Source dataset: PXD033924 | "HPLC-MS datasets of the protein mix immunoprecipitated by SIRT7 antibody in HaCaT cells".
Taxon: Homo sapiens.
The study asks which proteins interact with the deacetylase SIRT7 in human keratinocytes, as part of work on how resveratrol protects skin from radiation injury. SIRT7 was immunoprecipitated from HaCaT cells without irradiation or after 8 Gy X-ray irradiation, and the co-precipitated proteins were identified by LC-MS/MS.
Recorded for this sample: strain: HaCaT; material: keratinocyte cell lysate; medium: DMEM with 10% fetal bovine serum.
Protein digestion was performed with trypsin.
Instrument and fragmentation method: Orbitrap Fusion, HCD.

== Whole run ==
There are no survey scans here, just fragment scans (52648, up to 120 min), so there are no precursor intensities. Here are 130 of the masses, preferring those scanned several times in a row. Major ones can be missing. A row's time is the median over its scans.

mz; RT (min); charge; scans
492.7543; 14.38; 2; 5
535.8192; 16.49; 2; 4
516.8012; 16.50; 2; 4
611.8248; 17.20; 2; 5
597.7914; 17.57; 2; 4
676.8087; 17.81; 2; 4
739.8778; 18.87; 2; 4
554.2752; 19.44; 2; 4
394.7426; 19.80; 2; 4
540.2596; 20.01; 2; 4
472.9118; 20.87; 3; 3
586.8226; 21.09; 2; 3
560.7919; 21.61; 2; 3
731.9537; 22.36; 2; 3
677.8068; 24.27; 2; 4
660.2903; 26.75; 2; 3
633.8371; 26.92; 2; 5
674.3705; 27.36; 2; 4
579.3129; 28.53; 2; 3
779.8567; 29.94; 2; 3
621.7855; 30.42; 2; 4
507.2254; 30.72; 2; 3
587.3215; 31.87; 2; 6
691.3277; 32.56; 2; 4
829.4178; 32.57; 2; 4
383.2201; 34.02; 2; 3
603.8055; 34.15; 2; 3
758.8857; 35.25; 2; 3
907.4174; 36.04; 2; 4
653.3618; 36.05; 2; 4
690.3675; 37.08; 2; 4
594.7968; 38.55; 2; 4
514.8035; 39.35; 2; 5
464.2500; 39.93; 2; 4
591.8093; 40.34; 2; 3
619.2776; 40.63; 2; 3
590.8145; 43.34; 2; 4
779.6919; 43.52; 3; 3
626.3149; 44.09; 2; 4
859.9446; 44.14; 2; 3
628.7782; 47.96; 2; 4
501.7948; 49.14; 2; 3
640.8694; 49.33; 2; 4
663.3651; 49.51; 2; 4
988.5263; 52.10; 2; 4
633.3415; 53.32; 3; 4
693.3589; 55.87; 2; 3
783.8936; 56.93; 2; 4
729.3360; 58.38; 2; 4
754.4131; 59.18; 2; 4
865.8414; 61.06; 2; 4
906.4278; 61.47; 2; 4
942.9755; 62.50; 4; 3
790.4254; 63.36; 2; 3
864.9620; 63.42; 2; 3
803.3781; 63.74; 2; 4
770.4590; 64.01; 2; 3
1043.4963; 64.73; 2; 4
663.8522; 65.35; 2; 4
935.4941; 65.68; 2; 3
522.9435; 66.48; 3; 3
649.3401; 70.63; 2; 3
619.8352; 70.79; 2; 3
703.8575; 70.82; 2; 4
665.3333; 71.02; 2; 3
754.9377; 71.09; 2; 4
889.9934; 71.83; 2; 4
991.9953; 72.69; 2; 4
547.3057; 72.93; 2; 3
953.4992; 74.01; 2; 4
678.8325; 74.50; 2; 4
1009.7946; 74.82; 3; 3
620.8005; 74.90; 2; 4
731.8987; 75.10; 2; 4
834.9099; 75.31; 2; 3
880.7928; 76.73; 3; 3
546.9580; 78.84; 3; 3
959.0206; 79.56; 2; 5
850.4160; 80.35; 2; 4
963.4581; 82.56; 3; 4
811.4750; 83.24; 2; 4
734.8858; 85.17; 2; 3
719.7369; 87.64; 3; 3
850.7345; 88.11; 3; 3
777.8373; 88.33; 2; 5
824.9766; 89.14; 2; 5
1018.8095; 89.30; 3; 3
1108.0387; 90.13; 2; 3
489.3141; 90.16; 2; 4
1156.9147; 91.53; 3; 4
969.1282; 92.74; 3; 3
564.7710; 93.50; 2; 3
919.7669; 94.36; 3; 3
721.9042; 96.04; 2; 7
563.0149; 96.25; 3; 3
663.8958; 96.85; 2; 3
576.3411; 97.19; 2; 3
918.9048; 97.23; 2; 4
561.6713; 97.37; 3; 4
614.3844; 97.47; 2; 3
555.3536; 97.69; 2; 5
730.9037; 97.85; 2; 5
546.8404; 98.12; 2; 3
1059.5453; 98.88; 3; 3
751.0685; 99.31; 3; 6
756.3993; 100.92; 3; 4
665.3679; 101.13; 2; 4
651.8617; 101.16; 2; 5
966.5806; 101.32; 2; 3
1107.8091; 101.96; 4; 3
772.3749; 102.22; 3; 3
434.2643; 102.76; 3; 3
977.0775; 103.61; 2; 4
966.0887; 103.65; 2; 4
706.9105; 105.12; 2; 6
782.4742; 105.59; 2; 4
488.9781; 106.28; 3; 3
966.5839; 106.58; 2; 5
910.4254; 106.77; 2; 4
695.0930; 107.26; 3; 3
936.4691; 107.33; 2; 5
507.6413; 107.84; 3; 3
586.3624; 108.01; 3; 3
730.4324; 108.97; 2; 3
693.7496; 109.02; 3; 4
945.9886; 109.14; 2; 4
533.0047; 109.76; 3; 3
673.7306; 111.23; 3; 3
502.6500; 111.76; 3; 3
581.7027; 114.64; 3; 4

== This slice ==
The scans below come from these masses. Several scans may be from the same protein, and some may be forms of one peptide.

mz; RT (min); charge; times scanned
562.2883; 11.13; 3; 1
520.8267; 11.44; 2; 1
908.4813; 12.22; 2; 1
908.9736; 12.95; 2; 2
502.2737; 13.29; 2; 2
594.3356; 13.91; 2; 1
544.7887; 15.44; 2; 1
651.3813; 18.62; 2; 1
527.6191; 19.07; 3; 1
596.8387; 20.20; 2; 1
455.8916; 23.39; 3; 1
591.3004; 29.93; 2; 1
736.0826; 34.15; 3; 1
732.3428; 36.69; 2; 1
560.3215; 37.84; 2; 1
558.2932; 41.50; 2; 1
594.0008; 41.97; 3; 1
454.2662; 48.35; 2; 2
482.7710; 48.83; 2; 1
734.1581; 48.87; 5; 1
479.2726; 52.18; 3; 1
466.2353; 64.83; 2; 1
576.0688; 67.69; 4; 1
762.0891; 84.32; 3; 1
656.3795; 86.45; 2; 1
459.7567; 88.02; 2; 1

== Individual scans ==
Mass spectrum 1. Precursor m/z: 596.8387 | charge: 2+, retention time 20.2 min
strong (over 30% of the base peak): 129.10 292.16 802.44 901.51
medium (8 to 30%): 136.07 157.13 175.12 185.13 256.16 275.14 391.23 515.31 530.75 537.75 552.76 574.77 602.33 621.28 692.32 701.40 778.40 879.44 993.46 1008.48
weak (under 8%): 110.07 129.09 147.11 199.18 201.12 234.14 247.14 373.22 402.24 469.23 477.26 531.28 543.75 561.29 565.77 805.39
Peak annotations: 175.12 = y1, 402.24 = y3, 602.33 = y5, 701.40 = y6, 802.44 = y7, 901.51 = y8, 515.31 = y9²⁺, 292.16 = b2, 391.23 = b3, 275.14 = b2-NH3, 373.22 = b3-H2O, 201.12 = internal-VT, 136.07 = imm(Y)
Match: YKVTVAEVQR (confidence 0.99)

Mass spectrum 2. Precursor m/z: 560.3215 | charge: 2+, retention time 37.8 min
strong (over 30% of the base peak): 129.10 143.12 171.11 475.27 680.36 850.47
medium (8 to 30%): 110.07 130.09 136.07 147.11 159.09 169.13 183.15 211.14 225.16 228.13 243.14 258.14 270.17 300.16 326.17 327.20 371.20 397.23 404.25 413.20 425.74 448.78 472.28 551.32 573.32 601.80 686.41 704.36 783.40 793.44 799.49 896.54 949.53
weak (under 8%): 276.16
Peak annotations: 147.11 = y1, 276.16 = y2, 404.25 = y3, 551.32 = y4, 680.36 = y5, 793.44 = y6, 397.23 = y6²⁺, 850.47 = y7, 425.74 = y7²⁺, 949.53 = y8, 475.27 = y8²⁺, 171.11 = b2, 327.20 = b4, 129.10 = y1-H2O, 130.09 = y1-NH3, 258.14 = y2-H2O, 143.12 = a2, 300.16 = internal-GIE
Match: GLVGIEFKEK (confidence 0.99)
Further peaks fit a co-eluting peptide: NKQPVTDPLLTPVEK (3+), giving 243.14 = b2, 371.20 = b3, 472.28 = y4, 573.32 = y5, 686.41 = y6, 783.40 = b7, 799.49 = y7, 896.54 = y8

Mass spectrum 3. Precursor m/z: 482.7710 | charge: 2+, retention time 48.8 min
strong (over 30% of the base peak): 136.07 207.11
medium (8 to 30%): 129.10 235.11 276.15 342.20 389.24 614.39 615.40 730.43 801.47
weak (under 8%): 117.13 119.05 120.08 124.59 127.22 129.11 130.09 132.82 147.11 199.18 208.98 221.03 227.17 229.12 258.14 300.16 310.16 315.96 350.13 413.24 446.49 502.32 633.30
Peak annotations: 147.11 = y1, 276.15 = y2, 389.24 = y3, 502.32 = y4, 615.40 = y5, 730.43 = y6, 801.47 = y7, 235.11 = b2, 350.13 = b3, 129.10 = y1-H2O, 130.09 = y1-NH3, 258.14 = y2-H2O, 207.11 = a2, 199.18 = internal-LL-CO, 227.17 = internal-LL, 229.12 = internal-DL, 300.16 = internal-ADL, 342.20 = internal-DLL, 413.24 = internal-ADLL, 136.07 = imm(Y)
Match: YADLLLEK (confidence 0.99)

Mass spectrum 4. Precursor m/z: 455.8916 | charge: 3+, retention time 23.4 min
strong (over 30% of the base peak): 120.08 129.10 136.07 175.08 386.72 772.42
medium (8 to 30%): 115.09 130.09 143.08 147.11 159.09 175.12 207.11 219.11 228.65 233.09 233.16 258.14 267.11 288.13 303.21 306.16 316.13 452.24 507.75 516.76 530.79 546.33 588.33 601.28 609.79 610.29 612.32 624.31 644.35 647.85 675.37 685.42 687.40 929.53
Peak annotations: 147.11 = y1, 303.21 = y2, 546.33 = y4, 675.37 = y5, 772.42 = y6, 386.72 = y6²⁺, 452.24 = y7²⁺, 516.76 = y8²⁺, 609.79 = y9²⁺, 129.10 = y1-H2O, 130.09 = y1-NH3, 507.75 = y8-H2O²⁺, 601.28 = y9-NH3²⁺, 306.16 = a2, 258.14 = internal-EK, 288.13 = internal-WE-CO, 316.13 = internal-WE, 120.08 = imm(F), 159.09 = imm(W)
Match: FWEMPEKDRK (confidence 0.99)

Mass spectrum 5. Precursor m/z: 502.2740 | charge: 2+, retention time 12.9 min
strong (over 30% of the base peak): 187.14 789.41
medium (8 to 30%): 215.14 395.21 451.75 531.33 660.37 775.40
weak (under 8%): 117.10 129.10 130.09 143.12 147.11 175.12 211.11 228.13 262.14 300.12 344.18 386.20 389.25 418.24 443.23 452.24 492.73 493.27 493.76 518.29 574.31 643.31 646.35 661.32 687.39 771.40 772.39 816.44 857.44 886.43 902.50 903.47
Peak annotations: 147.11 = y1, 262.14 = y2, 418.24 = y3, 531.33 = y4, 660.37 = y5, 789.41 = y6, 395.21 = y6²⁺, 902.50 = y7, 451.75 = y7²⁺, 215.14 = b2, 344.18 = b3, 857.44 = b7, 129.10 = y1-H2O, 130.09 = y1-NH3, 771.40 = y6-H2O, 386.20 = y6-H2O²⁺, 187.14 = a2, 493.27 = p-H2O²⁺, 493.76 = p-NH3²⁺
Match: TIEELRDK (confidence 0.99)

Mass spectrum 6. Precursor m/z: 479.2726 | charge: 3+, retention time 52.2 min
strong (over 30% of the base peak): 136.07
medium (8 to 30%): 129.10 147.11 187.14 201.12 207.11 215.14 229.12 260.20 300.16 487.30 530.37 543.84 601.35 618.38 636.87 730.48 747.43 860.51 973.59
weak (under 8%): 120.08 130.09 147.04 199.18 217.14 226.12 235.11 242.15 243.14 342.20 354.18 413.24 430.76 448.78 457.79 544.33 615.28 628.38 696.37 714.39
Compared with scan 3, this peptide measures about 471.27 Da heavier. Recurring here: that scan's b2 and y1. Moved by the same mass: that scan's y2 to 747.43 (y6 here), y3 to 860.51 (y7 here), y4 to 973.59 (y8 here).
Peak annotations: 147.11 = y1, 260.20 = y2, 618.38 = y5, 747.43 = y6, 860.51 = y7, 430.76 = y7²⁺, 973.59 = y8, 487.30 = y8²⁺, 543.84 = y9²⁺, 601.35 = y10²⁺, 636.87 = y11²⁺, 235.11 = b2, 129.10 = y1-H2O, 130.09 = y1-NH3, 207.11 = a2, 187.14 = internal-TL-CO, 201.12 = internal-DL-CO, 215.14 = internal-TL, 229.12 = internal-DL, 300.16 = internal-ADL, 342.20 = internal-DLL, 413.24 = internal-ADLL, 136.07 = imm(Y)
Match: YADLLLEKETLK (confidence 0.99)

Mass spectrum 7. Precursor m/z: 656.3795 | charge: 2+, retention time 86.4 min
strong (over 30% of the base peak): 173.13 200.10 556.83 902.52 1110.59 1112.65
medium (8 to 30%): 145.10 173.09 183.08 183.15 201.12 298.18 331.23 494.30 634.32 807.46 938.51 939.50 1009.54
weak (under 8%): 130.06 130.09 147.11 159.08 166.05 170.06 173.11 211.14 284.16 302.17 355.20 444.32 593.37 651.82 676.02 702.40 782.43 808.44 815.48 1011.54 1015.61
Peak annotations: 147.11 = y1, 331.23 = y3, 444.32 = y4, 702.40 = y6, 815.48 = y7, 902.52 = y8, 1015.61 = y9, 1112.65 = y10, 556.83 = y10²⁺, 200.10 = b2, 130.09 = y1-NH3, 201.12 = y2-NH3, 183.08 = b2-NH3, 183.15 = internal-PL-CO, 211.14 = internal-PL, 298.18 = internal-PLS
Match: AQPLSLEELLAK (confidence 0.99)
Further peaks fit a co-eluting peptide: TVTAMDVVYALK (2+), giving 302.17 = b3, 494.30 = y4, 593.37 = y5, 807.46 = y7, 1009.54 = y9, 1110.59 = y10

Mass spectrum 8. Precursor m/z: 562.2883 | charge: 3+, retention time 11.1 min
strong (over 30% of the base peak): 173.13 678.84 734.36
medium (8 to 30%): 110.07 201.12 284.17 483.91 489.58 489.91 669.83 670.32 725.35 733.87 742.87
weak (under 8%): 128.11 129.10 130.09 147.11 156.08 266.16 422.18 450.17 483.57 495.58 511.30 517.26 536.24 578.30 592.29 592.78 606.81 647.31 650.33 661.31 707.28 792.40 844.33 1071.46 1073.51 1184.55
Peak annotations: 147.11 = y1, 284.17 = y2, 511.30 = y4, 578.30 = y9²⁺, 606.81 = y10²⁺, 650.33 = y11²⁺, 678.84 = y12²⁺, 742.87 = y13²⁺, 495.58 = y13³⁺, 792.40 = y14²⁺, 201.12 = b2, 129.10 = y1-H2O, 130.09 = y1-NH3, 266.16 = y2-H2O, 669.83 = y12-H2O²⁺, 670.32 = y12-NH3²⁺, 733.87 = y13-H2O²⁺, 734.36 = y13-NH3²⁺, 173.13 = a2, 110.07 = imm(H)
Match: TVQGSGHQEHINIHK (confidence 0.99)

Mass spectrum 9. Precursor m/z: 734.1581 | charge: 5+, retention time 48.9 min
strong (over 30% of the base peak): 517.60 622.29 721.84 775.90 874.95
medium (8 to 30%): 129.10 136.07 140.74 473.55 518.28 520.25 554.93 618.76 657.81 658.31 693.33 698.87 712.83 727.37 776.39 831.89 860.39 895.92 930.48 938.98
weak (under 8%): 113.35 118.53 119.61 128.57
Peak annotations: 727.37 = y12²⁺, 775.90 = y13²⁺, 517.60 = y13³⁺, 874.95 = y15²⁺, 938.98 = y16²⁺, 520.25 = b11²⁺, 622.29 = b13²⁺, 657.81 = b14²⁺, 693.33 = b15²⁺, 721.84 = b16²⁺, 831.89 = b18²⁺, 554.93 = b18³⁺, 860.39 = b19²⁺, 895.92 = b20²⁺, 930.48 = y16-NH3²⁺, 712.83 = b16-H2O²⁺, 136.07 = imm(Y), 658.31 = b14²⁺ iso1
Match: RLSSAHN[Deamidated]GGSAFGAAGYGGAQPTPPMPTRPVSFHER (confidence 0.75); or something unlisted (confidence 0.25)

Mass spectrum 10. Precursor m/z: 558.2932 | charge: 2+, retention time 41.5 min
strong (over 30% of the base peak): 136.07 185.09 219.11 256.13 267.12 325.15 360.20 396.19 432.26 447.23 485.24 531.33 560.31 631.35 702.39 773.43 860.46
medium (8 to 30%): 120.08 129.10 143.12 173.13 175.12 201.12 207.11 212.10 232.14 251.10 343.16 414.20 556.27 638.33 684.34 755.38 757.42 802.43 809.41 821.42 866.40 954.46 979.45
Peak annotations: 175.12 = y1, 232.14 = y2, 432.26 = y4, 631.35 = y6, 702.39 = y7, 414.20 = b5, 485.24 = b6, 684.34 = b8, 396.19 = b5-H2O, 143.12 = a2
Match: LGEGGAQASLGR (confidence 0.85); or something unlisted (confidence 0.15)

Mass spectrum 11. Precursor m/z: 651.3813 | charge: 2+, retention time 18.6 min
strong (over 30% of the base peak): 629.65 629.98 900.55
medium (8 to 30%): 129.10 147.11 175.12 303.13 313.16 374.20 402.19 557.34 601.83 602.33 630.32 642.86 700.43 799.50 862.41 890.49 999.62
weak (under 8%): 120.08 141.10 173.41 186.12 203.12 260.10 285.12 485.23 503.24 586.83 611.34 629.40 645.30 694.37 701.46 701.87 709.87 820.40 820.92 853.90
Peak annotations: 147.11 = y1, 629.40 = y6, 700.43 = y7, 799.50 = y8, 900.55 = y9, 999.62 = y10, 557.34 = y11²⁺, 303.13 = b3, 402.19 = b4, 503.24 = b5, 129.10 = y1-H2O, 285.12 = b3-H2O, 485.23 = b5-H2O, 374.20 = a4, 642.86 = p-NH3²⁺
Match: STNVTVAAAR[Methyl]GIK (confidence 0.85); or something unlisted (confidence 0.15)

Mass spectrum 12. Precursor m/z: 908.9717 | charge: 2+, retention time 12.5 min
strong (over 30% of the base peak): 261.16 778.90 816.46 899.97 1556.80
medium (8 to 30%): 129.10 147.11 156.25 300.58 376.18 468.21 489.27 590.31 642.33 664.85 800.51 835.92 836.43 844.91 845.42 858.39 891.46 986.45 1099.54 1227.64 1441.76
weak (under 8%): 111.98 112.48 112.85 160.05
Peak annotations: 147.11 = y1, 261.16 = y2, 376.18 = y3, 489.27 = y4, 590.31 = y5, 642.33 = b5, 858.39 = b7, 986.45 = b8, 1099.54 = b9, 1227.64 = b10, 664.85 = b11²⁺, 1441.76 = b12, 1556.80 = b13, 778.90 = b13²⁺, 835.92 = b14²⁺, 129.10 = y1-H2O, 899.97 = p-H2O²⁺, 836.43 = b14²⁺ iso1
Match: VRQEESEQIKTLN[Deamidated]NK (confidence 0.99)

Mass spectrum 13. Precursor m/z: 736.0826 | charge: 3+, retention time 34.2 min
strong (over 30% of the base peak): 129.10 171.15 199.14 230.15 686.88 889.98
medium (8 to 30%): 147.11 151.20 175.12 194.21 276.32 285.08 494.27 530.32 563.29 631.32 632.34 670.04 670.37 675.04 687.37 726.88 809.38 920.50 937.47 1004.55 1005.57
Peak annotations: 175.12 = y1, 494.27 = y4, 809.38 = y7, 937.47 = y8, 889.98 = y16²⁺, 1004.55 = y18²⁺, 199.14 = b2, 530.32 = b10²⁺, 171.15 = a2, 230.15 = internal-TK
Match: VVTKPGHIINPIKAEDVGYR (confidence 0.90)

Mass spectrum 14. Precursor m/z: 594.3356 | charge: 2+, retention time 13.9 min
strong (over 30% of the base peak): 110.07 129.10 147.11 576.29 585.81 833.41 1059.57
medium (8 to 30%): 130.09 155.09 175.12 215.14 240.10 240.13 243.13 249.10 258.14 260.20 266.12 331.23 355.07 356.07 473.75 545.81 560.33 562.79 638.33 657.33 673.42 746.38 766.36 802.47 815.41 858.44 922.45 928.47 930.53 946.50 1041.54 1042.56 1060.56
Peak annotations: 147.11 = y1, 260.20 = y2, 331.23 = y3, 560.33 = y5, 673.42 = y6, 802.47 = y7, 930.53 = y8, 1059.57 = y9, 258.14 = b2, 928.47 = b8, 1041.54 = b9, 129.10 = y1-H2O, 130.09 = y1-NH3, 1042.56 = y9-NH3, 240.13 = b2-H2O, 585.81 = p-NH3²⁺
Match: KEQELTQAIK (confidence 0.99)

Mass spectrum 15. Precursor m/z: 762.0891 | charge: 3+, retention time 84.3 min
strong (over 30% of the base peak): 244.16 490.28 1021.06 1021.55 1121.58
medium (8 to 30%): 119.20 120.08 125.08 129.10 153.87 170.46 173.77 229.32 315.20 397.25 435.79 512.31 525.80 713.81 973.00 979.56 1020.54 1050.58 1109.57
Peak annotations: 244.16 = y2, 1020.54 = y9, 1121.58 = y10, 512.31 = b4, 397.25 = b7²⁺, 979.56 = b9, 490.28 = b9²⁺, 1050.58 = b10, 525.80 = b10²⁺, 1021.06 = b19²⁺, 129.10 = y1-H2O, 315.20 = internal-VSK, 120.08 = imm(F), 1021.55 = b19²⁺ iso1
Match: LRELPLAADALTFAEVSKDPK (confidence 0.90)

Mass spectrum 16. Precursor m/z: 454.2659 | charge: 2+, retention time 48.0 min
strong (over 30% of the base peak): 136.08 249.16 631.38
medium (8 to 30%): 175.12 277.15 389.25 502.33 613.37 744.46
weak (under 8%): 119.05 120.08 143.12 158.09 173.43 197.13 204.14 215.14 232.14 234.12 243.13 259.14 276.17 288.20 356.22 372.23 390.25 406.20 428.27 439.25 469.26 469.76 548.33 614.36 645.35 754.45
Peak annotations: 175.12 = y1, 276.17 = y2, 389.25 = y3, 502.33 = y4, 631.38 = y5, 744.46 = y6, 277.15 = b2, 406.20 = b3, 158.09 = y1-NH3, 372.23 = y3-NH3, 613.37 = y5-H2O, 614.36 = b5-H2O, 249.16 = a2, 197.13 = internal-LT-H2O, 215.14 = internal-LT, 243.13 = internal-IE, 356.22 = internal-IEL, 136.08 = imm(Y)
Match: YIELLTR (confidence 0.99)

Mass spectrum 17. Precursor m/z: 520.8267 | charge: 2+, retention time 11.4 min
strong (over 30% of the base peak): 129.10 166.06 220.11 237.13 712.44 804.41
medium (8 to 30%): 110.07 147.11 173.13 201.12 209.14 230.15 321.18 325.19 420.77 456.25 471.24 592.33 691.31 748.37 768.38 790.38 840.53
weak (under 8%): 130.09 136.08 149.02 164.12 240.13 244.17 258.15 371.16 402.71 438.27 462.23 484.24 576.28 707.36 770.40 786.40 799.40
Peak annotations: 147.11 = y1, 712.44 = y6, 840.53 = y7, 420.77 = y7²⁺, 201.12 = b2, 129.10 = y1-H2O, 130.09 = y1-NH3, 258.15 = y2-NH3, 173.13 = a2
Match: VTKPVQIQK (confidence 0.90)

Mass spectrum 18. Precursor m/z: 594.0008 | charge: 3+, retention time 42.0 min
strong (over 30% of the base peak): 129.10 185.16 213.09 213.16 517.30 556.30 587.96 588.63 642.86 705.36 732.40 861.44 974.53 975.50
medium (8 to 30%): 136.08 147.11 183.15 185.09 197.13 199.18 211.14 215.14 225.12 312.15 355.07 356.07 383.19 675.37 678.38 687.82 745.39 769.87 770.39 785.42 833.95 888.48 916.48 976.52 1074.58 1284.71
Peak annotations: 147.11 = y1, 517.30 = y5, 888.48 = y8, 975.50 = y9, 1074.58 = y10, 1284.71 = y12, 642.86 = y12²⁺, 678.38 = y13²⁺, 785.42 = y15²⁺, 833.95 = y16²⁺, 556.30 = y16³⁺, 211.14 = b2, 129.10 = y1-H2O, 183.15 = a2, 312.15 = internal-PDV, 383.19 = internal-PDVA
Match: IPDVAPIVSDQKPSVSK (confidence 0.99)

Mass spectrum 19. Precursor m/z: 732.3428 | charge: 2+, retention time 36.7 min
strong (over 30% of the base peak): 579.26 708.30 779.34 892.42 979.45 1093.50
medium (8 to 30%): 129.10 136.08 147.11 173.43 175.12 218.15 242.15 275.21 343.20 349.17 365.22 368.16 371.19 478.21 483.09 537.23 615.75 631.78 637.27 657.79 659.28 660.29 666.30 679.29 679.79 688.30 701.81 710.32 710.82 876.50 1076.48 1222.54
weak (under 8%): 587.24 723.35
Peak annotations: 175.12 = y1, 349.17 = y2, 478.21 = y3, 579.26 = y4, 708.30 = y5, 779.34 = y6, 892.42 = y7, 979.45 = y8, 1093.50 = y9, 1222.54 = y10, 242.15 = b3, 371.19 = b4, 343.20 = a4
Match: AGLENSLAETEC[+71.0371]R (confidence 0.90)

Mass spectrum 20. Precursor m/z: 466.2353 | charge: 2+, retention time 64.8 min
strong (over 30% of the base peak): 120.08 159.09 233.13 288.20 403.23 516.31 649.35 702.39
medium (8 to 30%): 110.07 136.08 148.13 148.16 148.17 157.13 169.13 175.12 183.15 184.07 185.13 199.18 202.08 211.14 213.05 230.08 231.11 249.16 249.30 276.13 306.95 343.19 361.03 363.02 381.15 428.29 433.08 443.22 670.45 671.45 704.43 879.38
Peak annotations: 175.12 = y1, 288.20 = y2, 403.23 = y3, 516.31 = y4, 702.39 = y5, 230.08 = b2, 343.19 = y5-NH3²⁺, 213.05 = b2-NH3, 202.08 = a2, 159.09 = imm(W)
Match: NDWLDLR (confidence 0.99)

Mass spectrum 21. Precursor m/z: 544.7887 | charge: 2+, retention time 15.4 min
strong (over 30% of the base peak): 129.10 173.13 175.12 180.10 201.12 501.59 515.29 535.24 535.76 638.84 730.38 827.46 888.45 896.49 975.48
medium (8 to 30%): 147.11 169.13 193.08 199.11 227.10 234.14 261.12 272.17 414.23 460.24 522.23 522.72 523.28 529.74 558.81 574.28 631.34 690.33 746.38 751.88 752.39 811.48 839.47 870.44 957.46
Peak annotations: 193.08 = y2, 574.28 = y7, 730.38 = y8, 888.45 = y10, 975.48 = y11, 201.12 = b2, 515.29 = b5, 839.47 = b9, 896.49 = b10, 870.44 = y10-H2O, 957.46 = y11-H2O, 173.13 = a2
Match: LSSARPGGLGSS (confidence 0.99)

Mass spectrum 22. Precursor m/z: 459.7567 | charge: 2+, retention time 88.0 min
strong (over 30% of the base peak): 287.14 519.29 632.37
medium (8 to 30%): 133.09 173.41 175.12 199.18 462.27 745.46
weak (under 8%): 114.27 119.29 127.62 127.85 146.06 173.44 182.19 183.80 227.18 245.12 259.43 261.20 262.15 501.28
Peak annotations: 175.12 = y1, 262.15 = y2, 462.27 = y4, 519.29 = y5, 632.37 = y6, 745.46 = y7, 287.14 = b2, 245.12 = y2-NH3, 501.28 = y5-H2O, 146.06 = a1, 199.18 = internal-IL-CO, 227.18 = internal-IL
Match: [Acetyl]-MILGSLSR (confidence 0.99)

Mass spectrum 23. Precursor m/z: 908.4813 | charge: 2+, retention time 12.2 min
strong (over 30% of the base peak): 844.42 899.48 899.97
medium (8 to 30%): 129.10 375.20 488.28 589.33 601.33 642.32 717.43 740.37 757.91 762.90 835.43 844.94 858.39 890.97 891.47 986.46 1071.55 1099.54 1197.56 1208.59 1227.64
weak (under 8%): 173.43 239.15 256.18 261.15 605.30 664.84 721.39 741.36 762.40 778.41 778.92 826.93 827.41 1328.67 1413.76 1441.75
Against scan 12, the neutral mass is about 0.98 Da lighter. The peaks in common include scan 12's b5, b7, b8, b9, b10, b11²⁺, b12 and y2. Shifted by that mass, divided by the ion's charge: that scan's b13²⁺ to 778.41, b14²⁺ to 835.43, y3 to 375.20, y4 to 488.28, y5 to 589.33.
Peak annotations: 261.15 = y2, 375.20 = y3, 488.28 = y4, 589.33 = y5, 717.43 = y6, 256.18 = b2, 642.32 = b5, 858.39 = b7, 986.46 = b8, 1099.54 = b9, 1227.64 = b10, 1328.67 = b11, 664.84 = b11²⁺, 1441.75 = b12, 721.39 = b12²⁺, 778.41 = b13²⁺, 835.43 = b14²⁺, 129.10 = y1-H2O, 239.15 = b2-NH3, 605.30 = b10-H2O²⁺, 826.93 = b14-NH3²⁺, 1071.55 = a9, 899.48 = p-H2O²⁺, 899.97 = p-NH3²⁺
Match: VRQEESEQIKTLNNK (confidence 0.99)

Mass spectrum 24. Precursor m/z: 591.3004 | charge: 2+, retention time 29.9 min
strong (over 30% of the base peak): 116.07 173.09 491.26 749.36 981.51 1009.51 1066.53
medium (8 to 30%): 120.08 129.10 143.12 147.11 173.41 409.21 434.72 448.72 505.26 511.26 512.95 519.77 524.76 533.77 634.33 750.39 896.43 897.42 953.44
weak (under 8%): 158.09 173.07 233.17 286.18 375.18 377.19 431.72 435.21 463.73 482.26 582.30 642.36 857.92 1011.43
Peak annotations: 116.07 = y1, 173.09 = y2, 286.18 = y3, 377.19 = b3, 634.33 = b5, 749.36 = b6, 375.18 = b6²⁺, 896.43 = b7, 448.72 = b7²⁺, 1009.51 = b8, 505.26 = b8²⁺, 1066.53 = b9, 533.77 = b9²⁺, 524.76 = b9-H2O²⁺, 981.51 = a8, 582.30 = p-H2O²⁺, 120.08 = imm(F)
Match: GYRKEDFLGP (confidence 0.99)

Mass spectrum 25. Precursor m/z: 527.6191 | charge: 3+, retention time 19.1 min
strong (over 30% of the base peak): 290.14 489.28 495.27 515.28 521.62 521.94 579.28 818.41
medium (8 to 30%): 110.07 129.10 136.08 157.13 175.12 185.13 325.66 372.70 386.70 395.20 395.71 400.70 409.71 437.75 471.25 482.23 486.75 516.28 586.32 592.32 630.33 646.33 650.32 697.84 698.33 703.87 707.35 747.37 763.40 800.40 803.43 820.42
Peak annotations: 175.12 = y1, 592.32 = y5, 707.35 = y6, 820.42 = y7, 489.28 = y12³⁺, 437.75 = b7²⁺, 495.27 = b8²⁺, 630.33 = b11²⁺, 703.87 = b12²⁺, 372.70 = b6-NH3²⁺, 486.75 = b8-NH3²⁺, 521.62 = p-H2O³⁺, 521.94 = p-NH3³⁺, 110.07 = imm(H)
Match: DRRPVHLDQAAFR (confidence 0.90)

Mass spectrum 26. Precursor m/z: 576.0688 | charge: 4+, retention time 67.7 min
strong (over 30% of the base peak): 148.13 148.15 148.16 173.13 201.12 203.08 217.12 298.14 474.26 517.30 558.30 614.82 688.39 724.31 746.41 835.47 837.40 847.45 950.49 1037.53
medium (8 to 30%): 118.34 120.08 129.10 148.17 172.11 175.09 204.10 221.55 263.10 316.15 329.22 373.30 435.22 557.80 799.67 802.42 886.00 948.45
Peak annotations: 517.30 = y5, 847.45 = y8, 129.10 = b2²⁺, 557.80 = b9²⁺, 614.82 = b10²⁺
Match: KKEQMIDLQNLLTTQSPSVK (confidence 0.90)

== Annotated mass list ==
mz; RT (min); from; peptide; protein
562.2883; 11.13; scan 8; TVQGSGHQEHINIHK; CTTN
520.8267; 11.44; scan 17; VTKPVQIQK; RBM28
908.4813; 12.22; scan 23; VRQEESEQIKTLNNK; KRT7 (or a close relative)
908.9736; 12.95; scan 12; VRQEESEQIKTLN[Deamidated]NK; KRT7 (or a close relative)
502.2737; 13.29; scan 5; TIEELRDK; KRT15 (or a close relative)
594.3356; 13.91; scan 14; KEQELTQAIK; ESF1
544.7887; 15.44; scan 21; LSSARPGGLGSS; KRT7 (or a close relative)
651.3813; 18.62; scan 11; STNVTVAAAR[Methyl]GIK; ZNF326
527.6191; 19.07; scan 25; DRRPVHLDQAAFR; XRN2
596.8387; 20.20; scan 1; YKVTVAEVQR; TFAP2A (or a close relative)
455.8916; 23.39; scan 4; FWEMPEKDRK; ESF1
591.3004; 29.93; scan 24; GYRKEDFLGP; PKP3
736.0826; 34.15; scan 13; VVTKPGHIINPIKAEDVGYR; UTP14A
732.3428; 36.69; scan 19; AGLENSLAETEC[+71.0371]R; KRT15 (or a close relative)
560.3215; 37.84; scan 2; GLVGIEFKEK; DSP
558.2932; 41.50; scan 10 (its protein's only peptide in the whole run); LGEGGAQASLGR; KIRREL2 (rests on one peptide)
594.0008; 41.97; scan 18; IPDVAPIVSDQKPSVSK; NKTR
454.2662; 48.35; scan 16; YIELLTR; DSP
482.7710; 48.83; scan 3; YADLLLEK; CDC5L
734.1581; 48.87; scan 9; RLSSAHN[Deamidated]GGSAFGAAGYGGAQPTPPMPTRPVSFHER (uncertain); PKP3, if the peptide is right
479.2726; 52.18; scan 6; YADLLLEKETLK; CDC5L
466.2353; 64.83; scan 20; NDWLDLR; WDR74
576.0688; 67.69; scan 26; KKEQMIDLQNLLTTQSPSVK; UTP14A
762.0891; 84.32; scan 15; LRELPLAADALTFAEVSKDPK; PKP3
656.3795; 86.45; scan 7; AQPLSLEELLAK; DDX23
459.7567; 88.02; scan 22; [Acetyl]-MILGSLSR; ZNF385A

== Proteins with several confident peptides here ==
- Scans 2 and 16: 2 peptides of Desmoplakin (DSP, P15924). These scans cover residues 1003-1009 and 2319-2328 of its 2871 residues.
- Scans 3 and 6: 2 peptides of Cell division cycle 5-like protein (CDC5L, Q99459). These scans cover residues 788-799 of its 802 residues.
- Scans 4 and 14: 2 peptides of ESF1 homolog (ESF1, Q9H501). These scans cover residues 22-31 and 800-809 of its 851 residues.
- Scans 5 and 19: 2 peptides of Keratin, type I cytoskeletal 15 (KRT15, P19012). These scans cover residues 159-166 and 344-356 of its 456 residues. 1 of the peptides could also come from a close relative.
- Scans 12, 21 and 23: 2 peptides of Keratin, type II cytoskeletal 7 (KRT7, P08729). These scans cover residues 26-37 and 87-101 of its 469 residues.
- Scans 13 and 26: 2 peptides of U3 small nucleolar RNA-associated protein 14 homolog A (UTP14A, Q9BVJ6). These scans cover residues 554-573 and 721-740 of its 771 residues.
- Scans 15 and 24: 2 peptides of Plakophilin-3 (PKP3, Q9Y446). These scans cover residues 577-597 and 788-797 of its 797 residues. Scan 9 may belong here too.